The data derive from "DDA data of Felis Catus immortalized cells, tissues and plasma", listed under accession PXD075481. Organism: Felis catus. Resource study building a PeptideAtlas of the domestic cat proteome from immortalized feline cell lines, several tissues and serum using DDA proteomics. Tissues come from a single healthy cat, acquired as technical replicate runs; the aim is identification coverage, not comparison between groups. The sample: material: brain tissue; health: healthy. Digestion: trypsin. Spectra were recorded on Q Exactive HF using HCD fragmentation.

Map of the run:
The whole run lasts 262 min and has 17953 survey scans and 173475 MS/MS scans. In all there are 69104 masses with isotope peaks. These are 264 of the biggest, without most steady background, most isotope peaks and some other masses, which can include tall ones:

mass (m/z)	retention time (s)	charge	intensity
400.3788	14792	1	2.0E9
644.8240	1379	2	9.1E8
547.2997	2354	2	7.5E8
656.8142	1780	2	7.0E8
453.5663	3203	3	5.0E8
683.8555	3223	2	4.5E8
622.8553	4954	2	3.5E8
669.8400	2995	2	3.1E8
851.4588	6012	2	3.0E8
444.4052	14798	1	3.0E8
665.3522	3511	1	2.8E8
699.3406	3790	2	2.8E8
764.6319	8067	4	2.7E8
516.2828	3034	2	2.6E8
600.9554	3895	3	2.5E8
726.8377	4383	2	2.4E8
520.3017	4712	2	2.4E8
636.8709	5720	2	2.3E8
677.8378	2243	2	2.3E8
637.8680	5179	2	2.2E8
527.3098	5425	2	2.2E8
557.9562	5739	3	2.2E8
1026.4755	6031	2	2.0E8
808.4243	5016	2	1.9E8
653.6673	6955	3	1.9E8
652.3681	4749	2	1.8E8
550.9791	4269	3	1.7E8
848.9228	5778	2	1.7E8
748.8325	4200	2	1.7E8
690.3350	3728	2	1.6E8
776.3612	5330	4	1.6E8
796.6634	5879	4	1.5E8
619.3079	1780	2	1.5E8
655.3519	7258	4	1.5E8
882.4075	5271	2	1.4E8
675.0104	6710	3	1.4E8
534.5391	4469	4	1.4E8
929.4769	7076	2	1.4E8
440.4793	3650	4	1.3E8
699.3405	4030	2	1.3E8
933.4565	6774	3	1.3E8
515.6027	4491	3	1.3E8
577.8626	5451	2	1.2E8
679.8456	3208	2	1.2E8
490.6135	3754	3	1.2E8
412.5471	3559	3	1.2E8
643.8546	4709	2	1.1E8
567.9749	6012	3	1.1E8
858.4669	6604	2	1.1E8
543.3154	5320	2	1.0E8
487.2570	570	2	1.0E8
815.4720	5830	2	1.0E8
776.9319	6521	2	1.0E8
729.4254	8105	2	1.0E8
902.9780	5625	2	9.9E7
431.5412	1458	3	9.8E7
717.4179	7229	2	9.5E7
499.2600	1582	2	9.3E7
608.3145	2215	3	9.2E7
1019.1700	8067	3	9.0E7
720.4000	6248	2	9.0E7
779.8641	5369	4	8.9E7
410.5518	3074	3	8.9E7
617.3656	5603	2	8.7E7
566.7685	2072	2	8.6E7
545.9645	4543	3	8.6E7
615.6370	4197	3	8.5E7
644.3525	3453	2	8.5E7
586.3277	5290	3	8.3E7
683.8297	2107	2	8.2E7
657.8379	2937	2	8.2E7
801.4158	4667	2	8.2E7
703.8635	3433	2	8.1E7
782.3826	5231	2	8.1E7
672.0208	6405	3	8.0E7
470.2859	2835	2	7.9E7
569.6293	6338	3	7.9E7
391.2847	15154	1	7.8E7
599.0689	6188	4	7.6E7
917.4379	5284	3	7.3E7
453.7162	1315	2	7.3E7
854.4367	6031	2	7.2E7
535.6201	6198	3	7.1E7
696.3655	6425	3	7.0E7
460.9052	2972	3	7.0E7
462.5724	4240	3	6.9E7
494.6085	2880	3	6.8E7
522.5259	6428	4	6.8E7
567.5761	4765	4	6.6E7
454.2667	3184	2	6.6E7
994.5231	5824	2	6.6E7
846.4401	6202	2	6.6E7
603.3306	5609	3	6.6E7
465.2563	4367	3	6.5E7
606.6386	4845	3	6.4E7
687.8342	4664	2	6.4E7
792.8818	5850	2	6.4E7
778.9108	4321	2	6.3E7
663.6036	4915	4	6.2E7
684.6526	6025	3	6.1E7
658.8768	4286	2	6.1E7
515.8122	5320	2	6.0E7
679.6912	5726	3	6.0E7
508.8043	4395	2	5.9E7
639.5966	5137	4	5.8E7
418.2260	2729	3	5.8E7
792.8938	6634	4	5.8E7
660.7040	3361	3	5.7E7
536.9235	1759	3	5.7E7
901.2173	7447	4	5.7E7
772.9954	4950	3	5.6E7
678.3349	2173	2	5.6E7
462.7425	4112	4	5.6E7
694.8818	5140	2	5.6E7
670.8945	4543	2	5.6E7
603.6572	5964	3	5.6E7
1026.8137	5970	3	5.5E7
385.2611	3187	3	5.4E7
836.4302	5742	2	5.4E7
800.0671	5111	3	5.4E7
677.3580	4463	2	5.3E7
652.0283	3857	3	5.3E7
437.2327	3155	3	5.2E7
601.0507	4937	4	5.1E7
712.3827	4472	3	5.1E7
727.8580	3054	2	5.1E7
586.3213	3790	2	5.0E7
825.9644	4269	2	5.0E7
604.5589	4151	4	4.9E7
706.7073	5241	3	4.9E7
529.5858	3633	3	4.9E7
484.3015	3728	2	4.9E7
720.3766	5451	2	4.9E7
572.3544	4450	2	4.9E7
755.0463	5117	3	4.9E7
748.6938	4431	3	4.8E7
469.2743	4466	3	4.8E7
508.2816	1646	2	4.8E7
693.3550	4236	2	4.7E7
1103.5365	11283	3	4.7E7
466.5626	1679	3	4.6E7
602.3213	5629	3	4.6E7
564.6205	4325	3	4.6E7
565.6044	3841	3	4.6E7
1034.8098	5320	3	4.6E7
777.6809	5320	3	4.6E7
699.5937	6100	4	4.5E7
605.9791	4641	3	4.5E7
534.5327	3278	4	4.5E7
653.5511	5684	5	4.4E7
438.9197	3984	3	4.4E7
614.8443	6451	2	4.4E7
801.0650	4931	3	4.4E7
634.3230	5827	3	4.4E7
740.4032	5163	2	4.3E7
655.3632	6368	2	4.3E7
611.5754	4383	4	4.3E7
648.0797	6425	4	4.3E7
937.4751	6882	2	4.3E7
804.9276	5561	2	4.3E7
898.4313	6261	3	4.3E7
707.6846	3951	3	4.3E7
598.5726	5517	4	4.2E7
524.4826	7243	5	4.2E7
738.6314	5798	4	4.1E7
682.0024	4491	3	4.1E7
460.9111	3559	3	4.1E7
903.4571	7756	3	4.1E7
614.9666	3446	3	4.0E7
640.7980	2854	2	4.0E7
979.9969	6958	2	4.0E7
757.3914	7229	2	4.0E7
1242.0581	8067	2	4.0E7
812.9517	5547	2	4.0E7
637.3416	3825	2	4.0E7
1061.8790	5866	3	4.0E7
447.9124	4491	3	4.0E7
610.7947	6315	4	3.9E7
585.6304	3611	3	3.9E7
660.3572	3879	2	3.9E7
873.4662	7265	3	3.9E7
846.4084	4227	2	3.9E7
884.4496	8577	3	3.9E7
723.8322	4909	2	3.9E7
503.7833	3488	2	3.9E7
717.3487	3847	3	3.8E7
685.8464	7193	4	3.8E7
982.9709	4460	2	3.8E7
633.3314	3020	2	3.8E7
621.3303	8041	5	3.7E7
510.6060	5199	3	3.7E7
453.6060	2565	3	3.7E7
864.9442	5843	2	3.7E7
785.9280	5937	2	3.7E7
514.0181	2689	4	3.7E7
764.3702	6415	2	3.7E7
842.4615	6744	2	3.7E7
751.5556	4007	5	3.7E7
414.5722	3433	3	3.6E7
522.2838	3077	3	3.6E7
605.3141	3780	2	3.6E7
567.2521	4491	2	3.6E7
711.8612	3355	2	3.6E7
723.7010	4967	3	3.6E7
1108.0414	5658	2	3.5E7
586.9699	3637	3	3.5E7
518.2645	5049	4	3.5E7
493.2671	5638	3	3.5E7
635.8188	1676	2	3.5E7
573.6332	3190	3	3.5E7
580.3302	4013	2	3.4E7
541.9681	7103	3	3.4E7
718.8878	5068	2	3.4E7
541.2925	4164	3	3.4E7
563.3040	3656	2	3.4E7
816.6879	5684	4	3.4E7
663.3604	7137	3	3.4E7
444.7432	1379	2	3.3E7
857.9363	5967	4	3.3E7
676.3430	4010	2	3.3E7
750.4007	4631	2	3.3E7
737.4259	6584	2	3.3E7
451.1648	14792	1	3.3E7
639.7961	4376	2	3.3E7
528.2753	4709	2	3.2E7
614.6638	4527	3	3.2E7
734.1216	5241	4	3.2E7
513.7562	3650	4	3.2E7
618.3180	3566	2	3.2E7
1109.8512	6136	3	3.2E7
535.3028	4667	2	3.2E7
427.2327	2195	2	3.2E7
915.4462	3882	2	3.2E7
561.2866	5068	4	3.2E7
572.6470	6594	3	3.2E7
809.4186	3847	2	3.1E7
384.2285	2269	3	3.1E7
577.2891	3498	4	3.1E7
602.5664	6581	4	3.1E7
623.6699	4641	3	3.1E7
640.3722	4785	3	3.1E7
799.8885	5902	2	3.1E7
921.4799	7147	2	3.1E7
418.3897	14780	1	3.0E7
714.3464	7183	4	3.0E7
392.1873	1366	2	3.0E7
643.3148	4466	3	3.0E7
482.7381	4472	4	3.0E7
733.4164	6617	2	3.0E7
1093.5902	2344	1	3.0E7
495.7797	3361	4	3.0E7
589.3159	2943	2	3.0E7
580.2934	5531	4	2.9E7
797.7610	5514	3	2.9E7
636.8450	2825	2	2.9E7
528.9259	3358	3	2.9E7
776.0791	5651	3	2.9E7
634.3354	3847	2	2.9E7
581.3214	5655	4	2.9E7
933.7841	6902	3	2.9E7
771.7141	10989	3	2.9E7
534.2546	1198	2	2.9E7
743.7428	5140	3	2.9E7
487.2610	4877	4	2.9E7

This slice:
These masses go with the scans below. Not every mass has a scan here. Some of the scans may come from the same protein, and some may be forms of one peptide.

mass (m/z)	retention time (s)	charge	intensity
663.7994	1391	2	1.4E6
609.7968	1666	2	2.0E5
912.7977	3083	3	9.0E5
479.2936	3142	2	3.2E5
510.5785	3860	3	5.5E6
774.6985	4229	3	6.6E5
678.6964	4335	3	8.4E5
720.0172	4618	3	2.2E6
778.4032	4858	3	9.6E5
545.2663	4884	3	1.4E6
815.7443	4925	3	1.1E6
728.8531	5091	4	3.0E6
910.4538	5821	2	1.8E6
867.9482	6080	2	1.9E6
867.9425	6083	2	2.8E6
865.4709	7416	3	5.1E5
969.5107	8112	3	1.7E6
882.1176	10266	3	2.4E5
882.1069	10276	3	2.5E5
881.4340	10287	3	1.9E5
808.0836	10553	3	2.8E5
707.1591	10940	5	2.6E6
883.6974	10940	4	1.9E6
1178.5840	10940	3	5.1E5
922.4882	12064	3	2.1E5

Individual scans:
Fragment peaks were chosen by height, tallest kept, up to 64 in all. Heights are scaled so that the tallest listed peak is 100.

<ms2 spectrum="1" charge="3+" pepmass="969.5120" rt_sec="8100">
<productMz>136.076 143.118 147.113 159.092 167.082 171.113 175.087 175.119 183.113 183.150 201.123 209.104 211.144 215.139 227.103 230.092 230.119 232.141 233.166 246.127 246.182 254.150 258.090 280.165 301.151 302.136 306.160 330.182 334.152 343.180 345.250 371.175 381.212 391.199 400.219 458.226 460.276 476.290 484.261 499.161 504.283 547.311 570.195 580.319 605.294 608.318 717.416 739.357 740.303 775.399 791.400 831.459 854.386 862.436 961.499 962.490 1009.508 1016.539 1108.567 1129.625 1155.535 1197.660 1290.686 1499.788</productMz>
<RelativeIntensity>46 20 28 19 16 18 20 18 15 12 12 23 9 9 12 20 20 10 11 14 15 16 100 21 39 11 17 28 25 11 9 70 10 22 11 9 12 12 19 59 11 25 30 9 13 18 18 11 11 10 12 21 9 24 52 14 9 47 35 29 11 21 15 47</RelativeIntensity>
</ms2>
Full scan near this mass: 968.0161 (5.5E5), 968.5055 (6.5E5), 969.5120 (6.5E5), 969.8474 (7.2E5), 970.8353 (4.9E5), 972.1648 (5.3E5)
Ranking:
  GLYGIKDDVFLSVPC[+57.0215]ILGQNGISDVVK [0.99]
Protein: L-lactate dehydrogenase (LDHA, A0ABI7YCM0)
Identified fragments: Y immonium (136.076); a2 (143.118); y1 (147.113); b2 (171.113); y2 (246.182); int. SDV (302.136); y3 (345.250); int. PC[+57.0215]I (371.175); b4 (391.199); int. KDDV (458.226); y4 (460.276); a5 (476.290); int. PC[+57.0215]IL (484.261); b5 (504.283); y5 (547.311); y7 (717.416); y8 (831.459); b8 (862.436); b9 (961.499); y10 (1016.539); b10 (1108.567); y11 (1129.625); b12-H2O (1290.686); y14 (1499.788)

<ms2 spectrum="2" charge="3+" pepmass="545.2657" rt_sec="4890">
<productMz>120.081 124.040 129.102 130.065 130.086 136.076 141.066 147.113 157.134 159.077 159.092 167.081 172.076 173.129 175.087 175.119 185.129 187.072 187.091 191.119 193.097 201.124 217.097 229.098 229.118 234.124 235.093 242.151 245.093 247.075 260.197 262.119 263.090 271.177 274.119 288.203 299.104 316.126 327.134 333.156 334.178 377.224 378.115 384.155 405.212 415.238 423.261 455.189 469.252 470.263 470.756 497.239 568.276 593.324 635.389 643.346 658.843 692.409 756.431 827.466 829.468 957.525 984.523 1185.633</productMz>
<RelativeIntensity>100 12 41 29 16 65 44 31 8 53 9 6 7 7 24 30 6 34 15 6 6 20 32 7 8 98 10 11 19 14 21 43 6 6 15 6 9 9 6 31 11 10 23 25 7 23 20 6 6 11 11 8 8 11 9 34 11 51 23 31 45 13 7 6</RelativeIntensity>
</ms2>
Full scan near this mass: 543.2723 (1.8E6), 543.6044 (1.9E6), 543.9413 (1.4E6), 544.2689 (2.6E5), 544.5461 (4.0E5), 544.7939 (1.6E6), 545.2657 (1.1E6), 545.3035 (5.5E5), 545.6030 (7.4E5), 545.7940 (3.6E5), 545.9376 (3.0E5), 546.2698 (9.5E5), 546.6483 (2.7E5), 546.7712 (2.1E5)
Ranking:
  GEMMDLQHGSLFLR [0.99]
Protein: L-lactate dehydrogenase (LDHA, A0ABI7YCM0)
Identified fragments: F immonium (120.081); a2 (159.077); y1 (175.119); b2 (187.072); y2-NH3 (271.177); y2 (288.203); int. MMD (378.115); int. GSLF (405.212); y7 2+ (415.238); y8-H2O 2+ (470.263); y8-NH3 2+ (470.756); y10 2+ (593.324); y5 (635.389); y11 2+ (658.843); y6 (692.409); y7 (829.468); y8 (957.525); y10 (1185.633)

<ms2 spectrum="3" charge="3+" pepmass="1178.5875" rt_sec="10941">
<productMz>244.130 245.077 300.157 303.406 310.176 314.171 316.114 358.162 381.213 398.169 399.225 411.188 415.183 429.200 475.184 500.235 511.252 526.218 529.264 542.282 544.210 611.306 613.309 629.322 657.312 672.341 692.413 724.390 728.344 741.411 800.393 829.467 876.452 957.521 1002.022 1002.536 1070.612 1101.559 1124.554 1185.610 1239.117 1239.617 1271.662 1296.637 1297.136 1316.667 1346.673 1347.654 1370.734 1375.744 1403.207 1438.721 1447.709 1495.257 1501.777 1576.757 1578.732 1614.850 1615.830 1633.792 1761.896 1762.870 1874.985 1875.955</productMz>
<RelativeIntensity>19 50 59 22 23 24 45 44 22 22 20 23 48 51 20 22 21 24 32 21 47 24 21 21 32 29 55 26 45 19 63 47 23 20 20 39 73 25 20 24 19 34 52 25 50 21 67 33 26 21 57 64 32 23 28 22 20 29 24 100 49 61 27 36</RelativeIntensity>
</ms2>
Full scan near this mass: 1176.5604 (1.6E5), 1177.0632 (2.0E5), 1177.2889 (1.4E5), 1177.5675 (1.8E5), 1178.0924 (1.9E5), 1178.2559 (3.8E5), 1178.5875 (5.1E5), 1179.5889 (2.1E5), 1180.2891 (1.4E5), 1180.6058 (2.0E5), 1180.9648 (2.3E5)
Ranking:
  DLADELALVDVMEDKLKGEMMDLQHGSLFLR selected as M+2 [0.95]
Protein: L-lactate dehydrogenase (LDHA, A0ABI7YCM0)
Identified fragments: b3 (300.157); int. ELA (314.171); int. ADE (316.114); int. DEL (358.162); int. ALVD (399.225); b4 (415.183); int. LADE (429.200); int. DVME (475.184); b5-H2O (526.218); b6 (657.312); y6 (692.413); b7 (728.344); y7 (829.467); y8 (957.521); y17 2+ (1002.022); y9 (1070.612); y21 2+ (1239.117); y21 2+ isotope (1239.617); y22 2+ (1296.637); y22 2+ isotope (1297.136); y11 (1316.667); y12 (1447.709); y13 (1576.757); y14 (1633.792); y15 (1761.896); y16 (1874.985)

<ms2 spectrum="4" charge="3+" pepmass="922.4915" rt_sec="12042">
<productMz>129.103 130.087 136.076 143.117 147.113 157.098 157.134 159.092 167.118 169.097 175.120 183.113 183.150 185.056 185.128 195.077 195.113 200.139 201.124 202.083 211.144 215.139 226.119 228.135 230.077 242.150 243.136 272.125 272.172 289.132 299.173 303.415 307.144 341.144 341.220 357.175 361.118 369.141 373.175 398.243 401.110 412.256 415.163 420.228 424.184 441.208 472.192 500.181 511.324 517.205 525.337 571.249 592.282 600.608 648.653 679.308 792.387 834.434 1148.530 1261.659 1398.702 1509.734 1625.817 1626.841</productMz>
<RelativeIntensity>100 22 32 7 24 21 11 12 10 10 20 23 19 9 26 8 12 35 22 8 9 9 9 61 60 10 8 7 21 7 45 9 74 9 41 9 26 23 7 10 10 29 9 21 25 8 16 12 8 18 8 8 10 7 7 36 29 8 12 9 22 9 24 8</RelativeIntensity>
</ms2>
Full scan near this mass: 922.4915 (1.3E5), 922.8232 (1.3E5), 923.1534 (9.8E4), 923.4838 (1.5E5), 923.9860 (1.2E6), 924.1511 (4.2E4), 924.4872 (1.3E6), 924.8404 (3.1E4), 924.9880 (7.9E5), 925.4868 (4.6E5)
Ranking:
  GVDNMVAINLIVQHIQDILSGDIC[+57.0215]K [0.99]
Protein: Uridine-cytidine kinase (UCK1, A0ABI8AQE5)
Identified fragments: a2 (129.103); y1-NH3 (130.087); y1 (147.113); b2 (157.098); b3 (272.125); y2-H2O (289.132); int. AIN (299.173); y2 (307.144); int. INL (341.220); int. IQD (357.175); int. DNM (361.118); b4-NH3 (369.141); int. LSGD (373.175); int. VAIN (398.243); int. AINL (412.256); y3 (420.228); b5-NH3 (500.181); b5 (517.205); y5 (592.282); y6 (679.308); y7 (792.387); y11 (1261.659); y12 (1398.702); y13-NH3 (1509.734); y14 (1625.817)

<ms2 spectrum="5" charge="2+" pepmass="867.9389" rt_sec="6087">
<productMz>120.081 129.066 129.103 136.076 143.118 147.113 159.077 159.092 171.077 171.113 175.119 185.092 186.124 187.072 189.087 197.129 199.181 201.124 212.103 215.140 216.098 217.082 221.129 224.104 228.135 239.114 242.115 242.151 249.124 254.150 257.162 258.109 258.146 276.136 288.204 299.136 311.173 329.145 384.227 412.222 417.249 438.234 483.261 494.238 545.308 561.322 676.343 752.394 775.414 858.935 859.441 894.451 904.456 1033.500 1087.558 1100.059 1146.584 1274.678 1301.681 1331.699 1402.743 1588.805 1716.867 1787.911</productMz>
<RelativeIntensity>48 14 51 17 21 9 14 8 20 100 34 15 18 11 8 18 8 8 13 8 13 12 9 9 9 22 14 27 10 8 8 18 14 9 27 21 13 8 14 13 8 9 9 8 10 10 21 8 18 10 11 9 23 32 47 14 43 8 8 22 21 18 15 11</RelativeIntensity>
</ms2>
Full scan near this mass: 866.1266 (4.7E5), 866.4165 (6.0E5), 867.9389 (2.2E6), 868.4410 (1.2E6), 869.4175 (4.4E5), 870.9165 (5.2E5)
Ranking:
  ASFQTLPNISDLC[+57.0215]LR [0.99]
Protein: Mitochondrial fission regulator (MTFR1L, A0ABI8APV2)
Identified fragments: F immonium (120.081); b2 (159.077); y1 (175.119); y2 (288.204); int. PNIS (412.222); y4 (561.322); y5 (676.343); prec-H2O 2+ (858.935); b8 (859.441); y9 (1087.558); y11 (1301.681)

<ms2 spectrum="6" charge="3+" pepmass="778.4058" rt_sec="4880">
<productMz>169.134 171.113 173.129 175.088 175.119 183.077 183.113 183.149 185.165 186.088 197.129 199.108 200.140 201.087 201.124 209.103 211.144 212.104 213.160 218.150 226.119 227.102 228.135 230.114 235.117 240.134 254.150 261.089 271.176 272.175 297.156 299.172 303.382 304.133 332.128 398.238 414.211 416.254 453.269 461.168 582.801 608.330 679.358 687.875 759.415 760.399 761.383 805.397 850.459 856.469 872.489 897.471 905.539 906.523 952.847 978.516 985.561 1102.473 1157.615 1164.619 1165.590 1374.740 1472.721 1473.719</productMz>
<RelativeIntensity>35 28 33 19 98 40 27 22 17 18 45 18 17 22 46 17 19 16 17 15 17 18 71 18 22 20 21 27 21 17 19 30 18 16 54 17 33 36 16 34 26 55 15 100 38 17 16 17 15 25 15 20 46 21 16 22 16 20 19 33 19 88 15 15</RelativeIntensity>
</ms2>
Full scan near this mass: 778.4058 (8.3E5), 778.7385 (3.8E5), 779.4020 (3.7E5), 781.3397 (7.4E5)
Ranking:
  [+42.0106]-SAMEANVTIPIWQNKPHGAAR [0.90]
Protein: Mitochondrial fission regulator (MTFR1L, A0ABI8APV2)
Identified fragments: y1 (175.119); b2-H2O (183.077); b2 (201.087); a3 (304.133); b3 (332.128); b4 (461.168); y10 2+ (582.801); y6 (608.330); y12-NH3 2+ (679.358); y12 2+ (687.875); y8 (850.459); y9 (978.516); y10 (1164.619); y12 (1374.740)
Likely interfering peptide: GLGAVILVHAENGDLIAQEQKR/3 at m/z 777.77, with b2 (171.113); b3 (228.135); b4 (299.172); b5 (398.238); y6 (759.415)

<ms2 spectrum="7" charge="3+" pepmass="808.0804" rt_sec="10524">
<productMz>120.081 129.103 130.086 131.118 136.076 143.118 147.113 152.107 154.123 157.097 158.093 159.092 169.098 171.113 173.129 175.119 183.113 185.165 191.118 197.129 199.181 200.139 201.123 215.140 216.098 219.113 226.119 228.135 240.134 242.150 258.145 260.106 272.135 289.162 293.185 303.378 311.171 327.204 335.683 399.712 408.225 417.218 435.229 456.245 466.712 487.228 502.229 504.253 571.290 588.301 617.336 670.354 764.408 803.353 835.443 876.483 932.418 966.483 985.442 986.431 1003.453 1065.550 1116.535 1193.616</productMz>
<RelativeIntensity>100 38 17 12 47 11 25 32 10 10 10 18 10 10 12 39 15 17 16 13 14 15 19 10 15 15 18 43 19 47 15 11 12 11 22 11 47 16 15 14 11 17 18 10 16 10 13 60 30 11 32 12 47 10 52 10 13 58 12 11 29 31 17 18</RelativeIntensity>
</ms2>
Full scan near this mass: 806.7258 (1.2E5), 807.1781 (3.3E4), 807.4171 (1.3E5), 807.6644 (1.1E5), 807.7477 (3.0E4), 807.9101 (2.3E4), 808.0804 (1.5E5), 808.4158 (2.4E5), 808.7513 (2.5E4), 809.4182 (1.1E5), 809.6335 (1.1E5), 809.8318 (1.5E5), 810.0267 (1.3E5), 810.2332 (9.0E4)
Ranking:
  ISLNC[+57.0215]SQEALLQVMAFLSQNR [0.99]
Protein: NIF3-like protein 1 (NIF3L1, A0ABI7ZZB8)
Identified fragments: F immonium (120.081); y1-NH3 (158.093); a2 (173.129); y1 (175.119); b2-H2O (183.113); int. AF-CO (191.118); int. LN-CO (200.139); b2 (201.123); int. SQ (216.098); int. AF (219.113); int. LN (228.135); int. LQ (242.150); y2-NH3 (272.135); y2 (289.162); y3 (417.218); y4-NH3 (487.228); y4 (504.253); y10-H2O 2+ (588.301); y5 (617.336); y6 (764.408); y7 (835.443); b8 (932.418); y8 (966.483); b9-H2O (985.442); b9-NH3 (986.431); b9 (1003.453); y9 (1065.550); b10 (1116.535); y10 (1193.616)

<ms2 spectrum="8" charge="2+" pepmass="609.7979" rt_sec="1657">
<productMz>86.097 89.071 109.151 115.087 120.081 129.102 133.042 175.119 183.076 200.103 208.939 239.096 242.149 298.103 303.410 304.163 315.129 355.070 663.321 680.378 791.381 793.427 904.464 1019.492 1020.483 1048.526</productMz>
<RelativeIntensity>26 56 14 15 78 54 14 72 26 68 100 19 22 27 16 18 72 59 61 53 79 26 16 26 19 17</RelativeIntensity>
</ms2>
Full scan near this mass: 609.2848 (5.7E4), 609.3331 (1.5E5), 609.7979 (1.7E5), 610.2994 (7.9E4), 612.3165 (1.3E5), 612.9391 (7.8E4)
Ranking:
  AQDIQCGLQSR [0.99]
Protein: CS domain-containing protein (NUDCD2, A0ABI7WWW7)
Identified fragments: L/I immonium (86.097); y1 (175.119); b2-NH3 (183.076); b2 (200.103); int. IQ (242.149); b3-NH3 (298.103); b3 (315.129); y6 (663.321); y7 (791.381); y8 (904.464); y9 (1019.492)

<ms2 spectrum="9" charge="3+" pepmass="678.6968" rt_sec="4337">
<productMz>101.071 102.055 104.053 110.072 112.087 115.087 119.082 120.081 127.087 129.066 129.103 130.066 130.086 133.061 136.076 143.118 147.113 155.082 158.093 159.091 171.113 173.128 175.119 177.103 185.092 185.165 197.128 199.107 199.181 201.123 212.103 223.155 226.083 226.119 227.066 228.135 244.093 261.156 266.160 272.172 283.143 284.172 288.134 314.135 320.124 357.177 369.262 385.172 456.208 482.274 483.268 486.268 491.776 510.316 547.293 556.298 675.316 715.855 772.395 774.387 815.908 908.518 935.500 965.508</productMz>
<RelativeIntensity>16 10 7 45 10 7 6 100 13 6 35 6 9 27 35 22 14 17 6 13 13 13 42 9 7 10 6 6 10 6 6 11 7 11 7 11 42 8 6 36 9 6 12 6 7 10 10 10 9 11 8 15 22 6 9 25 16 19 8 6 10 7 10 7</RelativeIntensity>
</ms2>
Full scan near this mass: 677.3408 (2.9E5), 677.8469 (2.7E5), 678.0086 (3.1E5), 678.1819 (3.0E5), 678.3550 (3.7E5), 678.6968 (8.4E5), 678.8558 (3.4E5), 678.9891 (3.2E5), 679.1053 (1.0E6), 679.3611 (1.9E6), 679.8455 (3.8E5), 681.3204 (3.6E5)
Ranking:
  DQLIQNLLKEDHTPQNK [0.90]
Protein: L-lactate dehydrogenase (LDHA, A0ABI7YCM0)
Identified fragments: Q immonium (101.071); E immonium (102.055); H immonium (110.072); y1-H2O (129.103); y1-NH3 (130.086); y1 (147.113); b2-H2O (226.083); b2-NH3 (227.066); b2 (244.093); y2 (261.156); b3 (357.177); y4 (486.268); y13-NH3 2+ (774.387)

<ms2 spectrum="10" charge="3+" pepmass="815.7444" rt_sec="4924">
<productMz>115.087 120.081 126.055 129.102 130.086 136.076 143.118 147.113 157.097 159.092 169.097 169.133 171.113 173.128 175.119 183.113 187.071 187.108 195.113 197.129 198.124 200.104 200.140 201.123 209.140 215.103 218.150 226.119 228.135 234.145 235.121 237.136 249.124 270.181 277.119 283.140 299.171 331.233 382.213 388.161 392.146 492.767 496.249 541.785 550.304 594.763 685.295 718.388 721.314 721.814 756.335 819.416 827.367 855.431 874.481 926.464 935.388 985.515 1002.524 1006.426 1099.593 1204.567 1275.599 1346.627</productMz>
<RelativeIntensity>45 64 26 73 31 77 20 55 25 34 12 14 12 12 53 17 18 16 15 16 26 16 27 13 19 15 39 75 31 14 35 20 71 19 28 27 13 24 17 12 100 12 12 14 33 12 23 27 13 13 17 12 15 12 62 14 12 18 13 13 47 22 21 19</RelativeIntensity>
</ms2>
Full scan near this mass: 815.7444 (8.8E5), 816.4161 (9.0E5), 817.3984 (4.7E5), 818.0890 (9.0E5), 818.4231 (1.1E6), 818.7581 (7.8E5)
Ranking:
  VGIYSPHTAYDAAPQGVNSWLAK [0.99]
Protein: NIF3-like protein 1 (NIF3L1, A0ABI7ZZB8)
Identified fragments: a2 (129.102); y1-NH3 (130.086); Y immonium (136.076); int. GI-CO (143.118); y1 (147.113); b2 (157.097); W immonium (159.092); int. AP (169.097); int. GI (171.113); int. DA (187.071); int. PQ-CO (198.124); y2-H2O (200.140); y2-NH3 (201.123); y2 (218.150); int. PQ (226.119); int. PH (235.121); b3 (270.181); int. PQG (283.140); y3 (331.233); int. NSW (388.161); y9-H2O 2+ (492.767); int. PQGVN (496.249); y10-NH3 2+ (541.785); y10 2+ (550.304); int. PHTAYD (685.295); y6 (718.388); b8 (855.431); y8 (874.481); b9 (926.464); y9-NH3 (985.515); y9 (1002.524); y10 (1099.593); b11 (1204.567); b12 (1275.599); b13 (1346.627)

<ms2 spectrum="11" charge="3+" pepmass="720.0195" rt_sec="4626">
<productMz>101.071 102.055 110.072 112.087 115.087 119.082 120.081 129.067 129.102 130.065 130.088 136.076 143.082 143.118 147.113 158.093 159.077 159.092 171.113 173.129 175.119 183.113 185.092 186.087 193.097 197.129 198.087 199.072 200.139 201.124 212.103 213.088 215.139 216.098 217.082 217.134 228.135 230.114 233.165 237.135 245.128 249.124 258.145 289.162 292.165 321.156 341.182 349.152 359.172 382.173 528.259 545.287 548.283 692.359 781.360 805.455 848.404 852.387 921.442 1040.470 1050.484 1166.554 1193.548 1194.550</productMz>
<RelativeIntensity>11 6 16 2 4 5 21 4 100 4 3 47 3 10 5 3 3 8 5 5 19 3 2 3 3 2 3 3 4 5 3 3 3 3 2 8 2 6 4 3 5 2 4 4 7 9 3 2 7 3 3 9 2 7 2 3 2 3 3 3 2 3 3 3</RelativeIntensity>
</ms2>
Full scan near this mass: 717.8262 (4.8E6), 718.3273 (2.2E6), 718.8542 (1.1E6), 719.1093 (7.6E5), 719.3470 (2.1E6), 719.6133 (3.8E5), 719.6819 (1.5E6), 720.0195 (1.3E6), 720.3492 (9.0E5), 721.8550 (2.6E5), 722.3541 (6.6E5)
Ranking:
  HVEEQSAAASEDVLFPLC[+57.0215]R [0.90]
Protein: FHA domain-containing protein (CEP170, A0ABI7WYP7)
Identified fragments: Q immonium (101.071); E immonium (102.055); H immonium (110.072); R-NH3 immonium (112.087); F immonium (120.081); y1-NH3 (158.093); y1 (175.119); int. SAA-H2O (212.103); int. SAA (230.114); b2 (237.135); b7-H2O 2+ (382.173); y4-NH3 (528.259); y4 (545.287); y5 (692.359); b7 (781.360); b8 (852.387)

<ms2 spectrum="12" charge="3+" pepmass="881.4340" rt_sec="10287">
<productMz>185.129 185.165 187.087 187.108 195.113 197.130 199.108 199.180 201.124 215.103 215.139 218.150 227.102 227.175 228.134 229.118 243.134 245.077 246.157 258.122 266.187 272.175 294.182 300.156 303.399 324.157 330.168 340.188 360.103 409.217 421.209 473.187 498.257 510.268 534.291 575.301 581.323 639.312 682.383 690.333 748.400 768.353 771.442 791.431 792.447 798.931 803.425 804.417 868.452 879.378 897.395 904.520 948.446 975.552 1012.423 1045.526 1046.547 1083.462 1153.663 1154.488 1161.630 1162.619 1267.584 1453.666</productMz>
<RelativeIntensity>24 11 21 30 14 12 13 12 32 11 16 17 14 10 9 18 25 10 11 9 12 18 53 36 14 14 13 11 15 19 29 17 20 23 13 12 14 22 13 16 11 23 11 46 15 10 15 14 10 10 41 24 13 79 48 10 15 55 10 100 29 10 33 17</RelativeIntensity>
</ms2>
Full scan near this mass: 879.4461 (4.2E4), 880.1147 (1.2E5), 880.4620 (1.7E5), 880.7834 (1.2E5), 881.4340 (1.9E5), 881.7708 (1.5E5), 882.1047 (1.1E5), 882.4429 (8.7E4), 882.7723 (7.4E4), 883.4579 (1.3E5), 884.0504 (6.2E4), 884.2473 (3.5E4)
Ranking:
  DVPPVPTLADIAWIAADEEETYAR [0.99]
Protein: Mitochondrial fission regulator (MTFR1L, A0ABI8APV2)
Identified fragments: a2 (187.108); b2 (215.103); y2 (246.157); int. VPP (294.182); int. LAD (300.156); y3 (409.217); int. PTLAD (498.257); y4 (510.268); y5 (639.312); y6 (768.353); y7-H2O (879.378); y7 (897.395); y8 (1012.423); y9 (1083.462); y10 (1154.488); y11 (1267.584); y12 (1453.666)

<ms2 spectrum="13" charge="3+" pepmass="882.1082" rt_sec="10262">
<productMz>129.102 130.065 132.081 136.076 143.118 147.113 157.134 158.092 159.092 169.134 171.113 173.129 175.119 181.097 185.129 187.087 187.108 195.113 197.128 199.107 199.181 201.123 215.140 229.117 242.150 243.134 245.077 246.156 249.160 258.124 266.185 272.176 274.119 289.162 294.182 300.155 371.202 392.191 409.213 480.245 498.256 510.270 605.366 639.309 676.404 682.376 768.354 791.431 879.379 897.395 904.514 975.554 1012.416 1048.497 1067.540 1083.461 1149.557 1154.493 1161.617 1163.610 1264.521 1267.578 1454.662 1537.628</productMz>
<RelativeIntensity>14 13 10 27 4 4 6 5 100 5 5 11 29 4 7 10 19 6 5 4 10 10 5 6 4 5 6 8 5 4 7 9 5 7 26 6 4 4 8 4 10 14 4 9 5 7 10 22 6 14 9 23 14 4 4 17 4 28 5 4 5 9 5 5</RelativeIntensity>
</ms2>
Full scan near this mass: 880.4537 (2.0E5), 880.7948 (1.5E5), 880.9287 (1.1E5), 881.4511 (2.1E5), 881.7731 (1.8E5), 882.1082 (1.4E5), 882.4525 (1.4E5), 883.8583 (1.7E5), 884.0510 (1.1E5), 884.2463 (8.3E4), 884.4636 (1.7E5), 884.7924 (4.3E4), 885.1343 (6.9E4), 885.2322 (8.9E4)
Ranking:
  GALRPGSLDAEIDSLTSMLAELDGGR [0.60]
  ITGNYNYSC[+57.0215]GASKQVNRDIVSGLK [0.10]
Another sequence also explains some of the peaks.
Protein: LIM zinc-binding domain-containing protein (TRIP6, A0ABI7W8S2), if the peptide is right
Identified fragments (top candidate): y1-NH3 (158.092); y1 (175.119); b3 (242.150); y3 (289.162); b11 (1067.540); y11 (1149.557); b12-NH3 (1163.610)
Likely interfering peptide: DVPPVPTLADIAWIAADEEETYAR/3 at m/z 881.43, with y2 (246.156); y4 (510.270); y5 (639.309); y6 (768.354); y7 (897.395); y8 (1012.416); y9 (1083.461); y10 (1154.493); y11 (1267.578)

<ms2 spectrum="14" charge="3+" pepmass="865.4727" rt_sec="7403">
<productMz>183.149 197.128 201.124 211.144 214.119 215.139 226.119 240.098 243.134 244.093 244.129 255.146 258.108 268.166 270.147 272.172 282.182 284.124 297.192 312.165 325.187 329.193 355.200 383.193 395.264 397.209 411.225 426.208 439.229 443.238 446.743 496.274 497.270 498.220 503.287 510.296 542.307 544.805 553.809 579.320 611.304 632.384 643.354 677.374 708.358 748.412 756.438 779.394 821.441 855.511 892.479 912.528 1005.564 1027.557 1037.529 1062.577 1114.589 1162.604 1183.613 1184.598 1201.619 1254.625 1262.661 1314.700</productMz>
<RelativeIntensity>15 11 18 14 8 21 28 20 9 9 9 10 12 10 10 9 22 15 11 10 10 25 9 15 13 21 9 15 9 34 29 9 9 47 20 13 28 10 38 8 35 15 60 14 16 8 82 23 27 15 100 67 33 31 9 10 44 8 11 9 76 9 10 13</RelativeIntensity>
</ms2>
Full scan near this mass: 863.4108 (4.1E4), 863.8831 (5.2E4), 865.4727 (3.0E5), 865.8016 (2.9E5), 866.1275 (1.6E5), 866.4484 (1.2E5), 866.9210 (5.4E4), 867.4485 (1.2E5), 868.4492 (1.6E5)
Ranking:
  IPADVDPLAITSSLSSDGVLTVNGPR [0.98]
Protein: Alpha-crystallin B chain (CRYAB, A0ABI7Z4K2)
Identified fragments: a2 (183.149); int. IT-H2O (197.128); int. SL (201.124); b2 (211.144); int. VN (214.119); int. IT (215.139); y2-NH3 (255.146); y2 (272.172); b3 (282.182); int. PAD (284.124); y3-NH3 (312.165); y3 (329.193); int. PADV (383.193); int. PLAI (395.264); b4 (397.209); y4-NH3 (426.208); y4 (443.238); b5 (496.274); int. PADVD (498.220); y5 (542.307); b6 (611.304); y6 (643.354); b7 (708.358); y7 (756.438); b8 (821.441); y8 (855.511); b9 (892.479); y9 (912.528); b10 (1005.564); y10 (1027.557); y11 (1114.589); y12-H2O (1183.613); y12-NH3 (1184.598); y12 (1201.619); b13-H2O (1262.661); y13 (1314.700)

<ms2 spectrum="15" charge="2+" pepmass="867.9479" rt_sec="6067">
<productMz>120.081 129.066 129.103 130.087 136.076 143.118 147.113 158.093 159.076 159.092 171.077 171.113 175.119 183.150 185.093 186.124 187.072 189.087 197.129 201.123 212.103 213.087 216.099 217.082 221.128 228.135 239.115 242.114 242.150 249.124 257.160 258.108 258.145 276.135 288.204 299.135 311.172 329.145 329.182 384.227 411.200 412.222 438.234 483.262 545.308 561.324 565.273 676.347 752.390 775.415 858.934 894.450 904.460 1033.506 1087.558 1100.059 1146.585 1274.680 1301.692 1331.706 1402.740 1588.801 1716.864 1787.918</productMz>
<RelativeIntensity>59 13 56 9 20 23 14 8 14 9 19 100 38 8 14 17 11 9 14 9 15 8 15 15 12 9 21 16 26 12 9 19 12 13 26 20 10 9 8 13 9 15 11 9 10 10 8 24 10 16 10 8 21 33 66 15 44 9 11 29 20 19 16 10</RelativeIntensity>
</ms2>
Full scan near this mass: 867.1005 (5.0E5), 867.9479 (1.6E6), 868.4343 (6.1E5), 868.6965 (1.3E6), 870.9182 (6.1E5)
The same precursor as scan 5 and at about the same time. Recurring here: scan 5's b2, y1, y2, y4, y5, y9 and y11.
Ranking:
  ASFQTLPNISDLC[+57.0215]LR [0.99]
Protein: Mitochondrial fission regulator (MTFR1L, A0ABI8APV2)
Identified fragments: F immonium (120.081); y1-NH3 (158.093); b2 (159.076); y1 (175.119); y2 (288.204); int. PNIS (412.222); y4 (561.324); y5 (676.347); y9 (1087.558); y11 (1301.692)

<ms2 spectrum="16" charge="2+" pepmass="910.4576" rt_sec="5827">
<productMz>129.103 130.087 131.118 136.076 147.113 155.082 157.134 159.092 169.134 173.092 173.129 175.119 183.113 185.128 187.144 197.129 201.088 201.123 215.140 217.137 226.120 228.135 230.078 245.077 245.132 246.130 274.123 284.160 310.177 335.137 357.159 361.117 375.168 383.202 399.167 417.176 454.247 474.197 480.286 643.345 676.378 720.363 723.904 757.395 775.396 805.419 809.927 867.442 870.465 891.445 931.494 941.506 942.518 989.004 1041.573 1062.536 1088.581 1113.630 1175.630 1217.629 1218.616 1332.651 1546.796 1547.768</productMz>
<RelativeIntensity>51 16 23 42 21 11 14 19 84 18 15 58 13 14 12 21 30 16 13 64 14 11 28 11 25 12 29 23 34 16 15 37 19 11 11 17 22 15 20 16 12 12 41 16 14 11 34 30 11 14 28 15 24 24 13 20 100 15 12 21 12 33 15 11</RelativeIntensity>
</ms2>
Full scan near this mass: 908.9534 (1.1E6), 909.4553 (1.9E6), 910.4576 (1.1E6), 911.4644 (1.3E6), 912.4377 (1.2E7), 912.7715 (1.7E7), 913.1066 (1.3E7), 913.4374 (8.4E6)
Ranking:
  LC[+57.0215]TLDEPASLATMIER [0.90]
Protein: NIF3-like protein 1 (NIF3L1, A0ABI7ZZB8)
Identified fragments: y1 (175.119); a2 (246.130); b2 (274.123); b3-H2O (357.159); b3 (375.168); y6 (720.363); y10 (1088.581); y11 (1217.629); y12 (1332.651); y14 (1546.796)
Likely interfering peptide: LMNDMTAVALNYGIYK/2 at m/z 908.95, with y1 (147.113); b2 (245.132); y2 (310.177); y4 (480.286); y5 (643.345); y6 (757.395); y8 (941.506)

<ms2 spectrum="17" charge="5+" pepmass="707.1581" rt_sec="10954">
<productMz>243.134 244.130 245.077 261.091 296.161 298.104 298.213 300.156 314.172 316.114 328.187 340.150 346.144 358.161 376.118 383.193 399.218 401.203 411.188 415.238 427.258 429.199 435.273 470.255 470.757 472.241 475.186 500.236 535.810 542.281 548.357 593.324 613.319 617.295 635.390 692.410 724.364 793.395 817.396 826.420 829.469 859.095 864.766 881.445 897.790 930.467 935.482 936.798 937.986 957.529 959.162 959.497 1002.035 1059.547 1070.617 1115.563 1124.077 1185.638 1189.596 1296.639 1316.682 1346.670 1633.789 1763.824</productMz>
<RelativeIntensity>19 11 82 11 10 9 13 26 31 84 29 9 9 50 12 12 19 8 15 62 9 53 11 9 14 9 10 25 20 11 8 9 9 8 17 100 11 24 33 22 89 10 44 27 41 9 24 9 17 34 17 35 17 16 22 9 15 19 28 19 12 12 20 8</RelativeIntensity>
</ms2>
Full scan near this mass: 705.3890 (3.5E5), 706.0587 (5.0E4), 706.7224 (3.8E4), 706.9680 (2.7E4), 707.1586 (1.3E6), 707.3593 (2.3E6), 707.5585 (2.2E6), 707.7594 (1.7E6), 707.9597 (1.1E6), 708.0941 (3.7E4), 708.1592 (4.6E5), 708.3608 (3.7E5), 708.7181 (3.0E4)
Compared with scan 2, this peptide measures about 1897.98 Da heavier. Recurring here: scan 2's y5, y6, y7, y7 2+, y8, y10 and y10 2+.
Ranking:
  DLADELALVDVMEDKLKGEMMDLQHGSLFLR [0.98]
Protein: L-lactate dehydrogenase (LDHA, A0ABI7YCM0)
Identified fragments: int. EL (243.134); int. DK (244.130); int. DE (245.077); int. ME (261.091); int. ELA-H2O (296.161); int. ADE-H2O (298.104); int. LAL (298.213); b3 (300.156); int. ELA (314.172); int. ADE (316.114); int. LVD (328.187); int. DEL-H2O (340.150); int. DVM (346.144); int. DEL (358.161); int. MED (376.118); y7 2+ (415.238); int. ELAL (427.258); int. LADE (429.199); y3 (435.273); y8-NH3 2+ (470.757); int. DVME (475.186); y9 2+ (535.810); y4 (548.357); y10 2+ (593.324); y5 (635.390); y6 (692.410); y12 2+ (724.364); y20 3+ (793.395); y14 2+ (817.396); y21 3+ (826.420); y7 (829.469); y22 3+ (864.766); y15 2+ (881.445); y23 3+ (897.790); y24 3+ (935.482); y16 2+ (937.986); y8 (957.529); y25 3+ (959.162); y25 3+ isotope (959.497); y17 2+ (1002.035); y18 2+ (1059.547); y9 (1070.617); y19-NH3 2+ (1115.563); y19 2+ (1124.077); y10 (1185.638); y20 2+ (1189.596); y22 2+ (1296.639); y11 (1316.682); y14 (1633.789)

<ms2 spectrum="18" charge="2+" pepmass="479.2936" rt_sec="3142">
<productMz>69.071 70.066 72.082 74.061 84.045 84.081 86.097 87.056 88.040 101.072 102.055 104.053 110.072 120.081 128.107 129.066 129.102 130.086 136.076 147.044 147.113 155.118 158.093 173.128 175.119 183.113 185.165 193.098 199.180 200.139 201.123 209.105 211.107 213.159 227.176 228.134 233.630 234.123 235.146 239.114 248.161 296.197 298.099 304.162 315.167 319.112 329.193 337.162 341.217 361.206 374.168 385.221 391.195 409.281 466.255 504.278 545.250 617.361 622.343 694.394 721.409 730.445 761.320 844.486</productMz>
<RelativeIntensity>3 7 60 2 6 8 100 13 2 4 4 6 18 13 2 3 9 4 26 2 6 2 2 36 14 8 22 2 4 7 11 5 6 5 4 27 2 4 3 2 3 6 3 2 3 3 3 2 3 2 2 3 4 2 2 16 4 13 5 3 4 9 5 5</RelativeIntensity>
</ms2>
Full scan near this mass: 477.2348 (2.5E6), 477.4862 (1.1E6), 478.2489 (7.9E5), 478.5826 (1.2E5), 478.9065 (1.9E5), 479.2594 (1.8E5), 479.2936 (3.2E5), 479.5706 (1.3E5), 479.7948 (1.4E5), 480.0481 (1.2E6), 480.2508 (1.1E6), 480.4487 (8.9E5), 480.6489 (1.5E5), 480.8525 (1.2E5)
Ranking:
  INIILSER [0.99]
Protein: NIF3-like protein 1 (NIF3L1, A0ABI7ZZB8)
Identified fragments: E-H2O immonium (84.045); L/I immonium (86.097); N immonium (87.056); E immonium (102.055); y1-NH3 (158.093); y1 (175.119); a2 (200.139); b2-NH3 (211.107); b2 (228.134); y2 (304.162); b3 (341.217); y3-NH3 (374.168); y3 (391.195); y4 (504.278); y5 (617.361); y6 (730.445); y7 (844.486)
Likely interfering peptide: AGNNMLLVGVHGPR/3 at m/z 478.93, with b2 (129.066); y3 (329.193); y4 (466.255); y6 (622.343); y7 (721.409)

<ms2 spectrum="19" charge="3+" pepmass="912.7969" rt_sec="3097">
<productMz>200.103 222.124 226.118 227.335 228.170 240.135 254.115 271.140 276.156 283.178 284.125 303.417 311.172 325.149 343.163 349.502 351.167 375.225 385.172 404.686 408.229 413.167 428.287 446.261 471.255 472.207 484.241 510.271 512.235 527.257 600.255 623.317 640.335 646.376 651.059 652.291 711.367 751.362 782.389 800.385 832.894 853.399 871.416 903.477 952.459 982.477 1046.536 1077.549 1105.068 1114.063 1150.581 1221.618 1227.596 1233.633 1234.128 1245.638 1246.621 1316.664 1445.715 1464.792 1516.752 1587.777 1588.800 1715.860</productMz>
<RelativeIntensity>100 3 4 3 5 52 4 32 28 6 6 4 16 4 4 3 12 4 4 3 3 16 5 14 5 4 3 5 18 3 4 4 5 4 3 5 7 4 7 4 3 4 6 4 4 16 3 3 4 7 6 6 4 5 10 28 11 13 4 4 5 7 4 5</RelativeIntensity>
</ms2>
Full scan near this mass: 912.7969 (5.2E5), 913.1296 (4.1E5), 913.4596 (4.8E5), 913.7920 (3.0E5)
Ranking:
  AQAPAAPADEVKAAEAPASSEQTVAVKE [0.99]
Protein: Brain abundant membrane attached signal protein 1 (BASP1, A0ABI7YMM6)
Identified fragments: b2 (200.103); int. VK (228.170); int. APA (240.135); b3-NH3 (254.115); b3 (271.140); y2 (276.156); int. PAD (284.125); int. APAA (311.172); int. AAEA (343.163); b4-NH3 (351.167); y3 (375.225); int. PADE (413.167); y4 (446.261); int. PASSE (472.207); b6 (510.271); int. PADEV (512.235); y12 2+ (623.317); int. PADEVK (640.335); y6 (646.376); y8 (903.477); y10 (1077.549); y22-H2O 2+ (1105.068); y22 2+ (1114.063); y25 2+ (1233.633); y25 2+ isotope (1234.128); y12 (1245.638); y13 (1316.664); y14 (1445.715); y15 (1516.752); y16 (1587.777); b17 (1588.800); y17 (1715.860)

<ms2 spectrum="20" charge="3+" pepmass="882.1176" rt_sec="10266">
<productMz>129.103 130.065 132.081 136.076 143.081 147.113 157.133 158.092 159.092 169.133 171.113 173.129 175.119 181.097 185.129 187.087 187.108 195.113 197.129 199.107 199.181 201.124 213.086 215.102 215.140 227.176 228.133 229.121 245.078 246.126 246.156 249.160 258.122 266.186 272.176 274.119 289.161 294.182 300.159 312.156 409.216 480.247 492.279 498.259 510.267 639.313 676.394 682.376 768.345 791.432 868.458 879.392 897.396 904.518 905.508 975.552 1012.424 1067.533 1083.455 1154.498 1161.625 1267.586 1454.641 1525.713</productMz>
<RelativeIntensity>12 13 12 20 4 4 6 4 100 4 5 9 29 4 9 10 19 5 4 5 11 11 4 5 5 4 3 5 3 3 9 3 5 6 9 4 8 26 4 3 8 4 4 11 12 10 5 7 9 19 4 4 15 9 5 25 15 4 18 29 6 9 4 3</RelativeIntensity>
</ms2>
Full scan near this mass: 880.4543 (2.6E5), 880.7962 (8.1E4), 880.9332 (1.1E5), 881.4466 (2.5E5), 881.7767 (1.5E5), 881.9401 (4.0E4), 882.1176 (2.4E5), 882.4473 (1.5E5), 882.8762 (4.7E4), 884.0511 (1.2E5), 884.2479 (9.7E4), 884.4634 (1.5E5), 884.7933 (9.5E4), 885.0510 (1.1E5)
Ranking:
  GALRPGSLDAEIDSLTSMLAELDGGR [0.60]
  ITGNYNYSC[+57.0215]GASKQVNRDIVSGLK [0.15]
Another sequence also explains some of the peaks.
Protein: LIM zinc-binding domain-containing protein (TRIP6, A0ABI7W8S2), if the peptide is right
Identified fragments (top candidate): y1-NH3 (158.092); y1 (175.119); y3 (289.161); b11 (1067.533)
Likely interfering peptide: DVPPVPTLADIAWIAADEEETYAR/3 at m/z 881.43, with b2 (215.102); y2 (246.156); b3 (312.156); y3 (409.216); y4 (510.267); y5 (639.313); y7 (897.396); y8 (1012.424); y9 (1083.455); y10 (1154.498); y11 (1267.586)

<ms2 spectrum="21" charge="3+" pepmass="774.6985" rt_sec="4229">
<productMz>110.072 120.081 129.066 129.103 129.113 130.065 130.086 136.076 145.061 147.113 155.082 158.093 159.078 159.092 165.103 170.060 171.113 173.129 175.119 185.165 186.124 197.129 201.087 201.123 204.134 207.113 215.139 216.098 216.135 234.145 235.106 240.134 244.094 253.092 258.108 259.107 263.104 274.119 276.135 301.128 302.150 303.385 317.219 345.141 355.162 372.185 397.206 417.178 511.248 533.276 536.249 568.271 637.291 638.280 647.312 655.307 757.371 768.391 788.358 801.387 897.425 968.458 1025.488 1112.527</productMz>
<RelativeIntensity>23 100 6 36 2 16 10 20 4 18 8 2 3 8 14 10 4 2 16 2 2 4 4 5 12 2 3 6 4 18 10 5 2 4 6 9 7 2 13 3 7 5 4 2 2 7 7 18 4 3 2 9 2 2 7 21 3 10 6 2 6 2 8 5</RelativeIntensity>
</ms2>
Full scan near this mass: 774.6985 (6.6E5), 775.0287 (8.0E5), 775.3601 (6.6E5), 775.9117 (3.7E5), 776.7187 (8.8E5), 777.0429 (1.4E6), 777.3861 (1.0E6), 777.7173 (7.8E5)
Ranking:
  FQKENPGFDFSGAEISGNYSK [0.99]
Protein: CS domain-containing protein (NUDCD2, A0ABI7WWW7)
Identified fragments: F immonium (120.081); int. GA (129.066); y1-H2O (129.103); y1-NH3 (130.086); Y immonium (136.076); int. SG (145.061); y1 (147.113); int. PG (155.082); int. IS-CO (173.129); int. AE (201.087); int. IS (201.123); int. FS-CO (207.113); int. SGA (216.098); y2-H2O (216.135); y2 (234.145); int. FS (235.106); int. EN (244.094); int. GAE (258.108); b2-NH3 (259.107); int. FD (263.104); b2 (276.135); int. PGF (302.150); int. SGAE (345.141); int. KEN (372.185); y3 (397.206); int. PGFD (417.178); y4 (511.248); b4 (533.276); y5 (568.271); y6-H2O (637.291); y6-NH3 (638.280); b5 (647.312); y6 (655.307); y7 (768.391); b7 (801.387); y8 (897.425); y9 (968.458); y10 (1025.488); y11 (1112.527)

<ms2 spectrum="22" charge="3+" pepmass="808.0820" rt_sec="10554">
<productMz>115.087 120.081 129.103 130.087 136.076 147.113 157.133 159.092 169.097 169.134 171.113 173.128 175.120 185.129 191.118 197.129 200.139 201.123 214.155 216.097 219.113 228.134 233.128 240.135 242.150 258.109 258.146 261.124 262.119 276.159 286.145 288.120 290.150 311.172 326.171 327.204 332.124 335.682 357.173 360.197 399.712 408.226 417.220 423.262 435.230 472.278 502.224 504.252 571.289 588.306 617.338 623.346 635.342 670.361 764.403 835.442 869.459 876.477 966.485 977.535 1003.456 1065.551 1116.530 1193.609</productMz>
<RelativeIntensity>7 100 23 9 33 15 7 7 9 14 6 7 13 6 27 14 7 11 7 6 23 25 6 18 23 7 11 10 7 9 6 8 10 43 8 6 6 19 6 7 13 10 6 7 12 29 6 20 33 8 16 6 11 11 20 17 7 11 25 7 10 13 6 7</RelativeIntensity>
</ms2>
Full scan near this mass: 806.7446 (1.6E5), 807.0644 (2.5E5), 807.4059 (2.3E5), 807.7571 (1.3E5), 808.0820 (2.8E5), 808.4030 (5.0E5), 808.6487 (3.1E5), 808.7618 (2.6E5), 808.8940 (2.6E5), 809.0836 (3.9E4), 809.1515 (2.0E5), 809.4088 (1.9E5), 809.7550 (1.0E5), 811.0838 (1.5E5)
Same precursor as scan 7. The peaks in common include that scan's y3, y4, y5, y6, y7, y8, y9 and y10.
Ranking:
  ISLNC[+57.0215]SQEALLQVMAFLSQNR [0.99]
Protein: NIF3-like protein 1 (NIF3L1, A0ABI7ZZB8)
Identified fragments: F immonium (120.081); a2 (173.128); y1 (175.120); b2 (201.123); y3 (417.220); y4 (504.252); y10-H2O 2+ (588.306); y5 (617.338); y6 (764.403); y7 (835.442); y8 (966.485); b9 (1003.456); y9 (1065.551); b10 (1116.530); y10 (1193.609)

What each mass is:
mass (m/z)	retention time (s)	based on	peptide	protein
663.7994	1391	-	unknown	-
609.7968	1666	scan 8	AQDIQCGLQSR	NUDCD2
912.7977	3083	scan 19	AQAPAAPADEVKAAEAPASSEQTVAVKE	BASP1
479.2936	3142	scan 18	INIILSER	NIF3L1
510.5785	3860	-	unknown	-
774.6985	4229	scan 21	FQKENPGFDFSGAEISGNYSK	NUDCD2
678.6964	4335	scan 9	DQLIQNLLKEDHTPQNK	LDHA
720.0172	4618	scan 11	HVEEQSAAASEDVLFPLC[+57.0215]R	CEP170
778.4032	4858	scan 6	[+42.0106]-SAMEANVTIPIWQNKPHGAAR	MTFR1L
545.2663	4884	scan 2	GEMMDLQHGSLFLR	LDHA
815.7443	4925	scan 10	VGIYSPHTAYDAAPQGVNSWLAK	NIF3L1
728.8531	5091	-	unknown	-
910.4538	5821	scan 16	LC[+57.0215]TLDEPASLATMIER	NIF3L1
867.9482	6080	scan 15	ASFQTLPNISDLC[+57.0215]LR	MTFR1L
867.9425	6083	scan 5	ASFQTLPNISDLC[+57.0215]LR	MTFR1L
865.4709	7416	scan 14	IPADVDPLAITSSLSSDGVLTVNGPR	CRYAB
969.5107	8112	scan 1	GLYGIKDDVFLSVPC[+57.0215]ILGQNGISDVVK	LDHA
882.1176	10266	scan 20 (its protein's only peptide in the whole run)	GALRPGSLDAEIDSLTSMLAELDGGR (uncertain)	TRIP6, if the peptide is right (rests on one peptide)
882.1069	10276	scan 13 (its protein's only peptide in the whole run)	GALRPGSLDAEIDSLTSMLAELDGGR (uncertain)	TRIP6, if the peptide is right (rests on one peptide)
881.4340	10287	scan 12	DVPPVPTLADIAWIAADEEETYAR	MTFR1L
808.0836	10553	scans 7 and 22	ISLNC[+57.0215]SQEALLQVMAFLSQNR	NIF3L1
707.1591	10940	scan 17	DLADELALVDVMEDKLKGEMMDLQHGSLFLR	LDHA
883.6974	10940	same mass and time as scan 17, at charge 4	DLADELALVDVMEDKLKGEMMDLQHGSLFLR	LDHA
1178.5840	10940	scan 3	DLADELALVDVMEDKLKGEMMDLQHGSLFLR selected as M+2	LDHA
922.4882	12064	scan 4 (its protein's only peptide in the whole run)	GVDNMVAINLIVQHIQDILSGDIC[+57.0215]K	UCK1 (rests on one peptide)

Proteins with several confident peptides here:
- Scans 1, 2, 3, 9 and 17: 4 peptides of L-lactate dehydrogenase (LDHA, A0ABI7YCM0). These scans cover residues 35-51, 72-102 and 308-334 of its 361 residues.
- Scans 5, 6, 12 and 15: 3 peptides of Mitochondrial fission regulator (MTFR1L, A0ABI8APV2). These scans cover residues 2-22 and 40-78 of its 204 residues.
- Scans 7, 10, 16, 18 and 22: 4 peptides of NIF3-like protein 1 (NIF3L1, A0ABI7ZZB8). These scans cover residues 120-142, 208-228, 252-267 and 361-368 of its 376 residues.
- Scans 8 and 21: 2 peptides of CS domain-containing protein (NUDCD2, A0ABI7WWW7). These scans cover residues 40-50 and 127-147 of its 163 residues.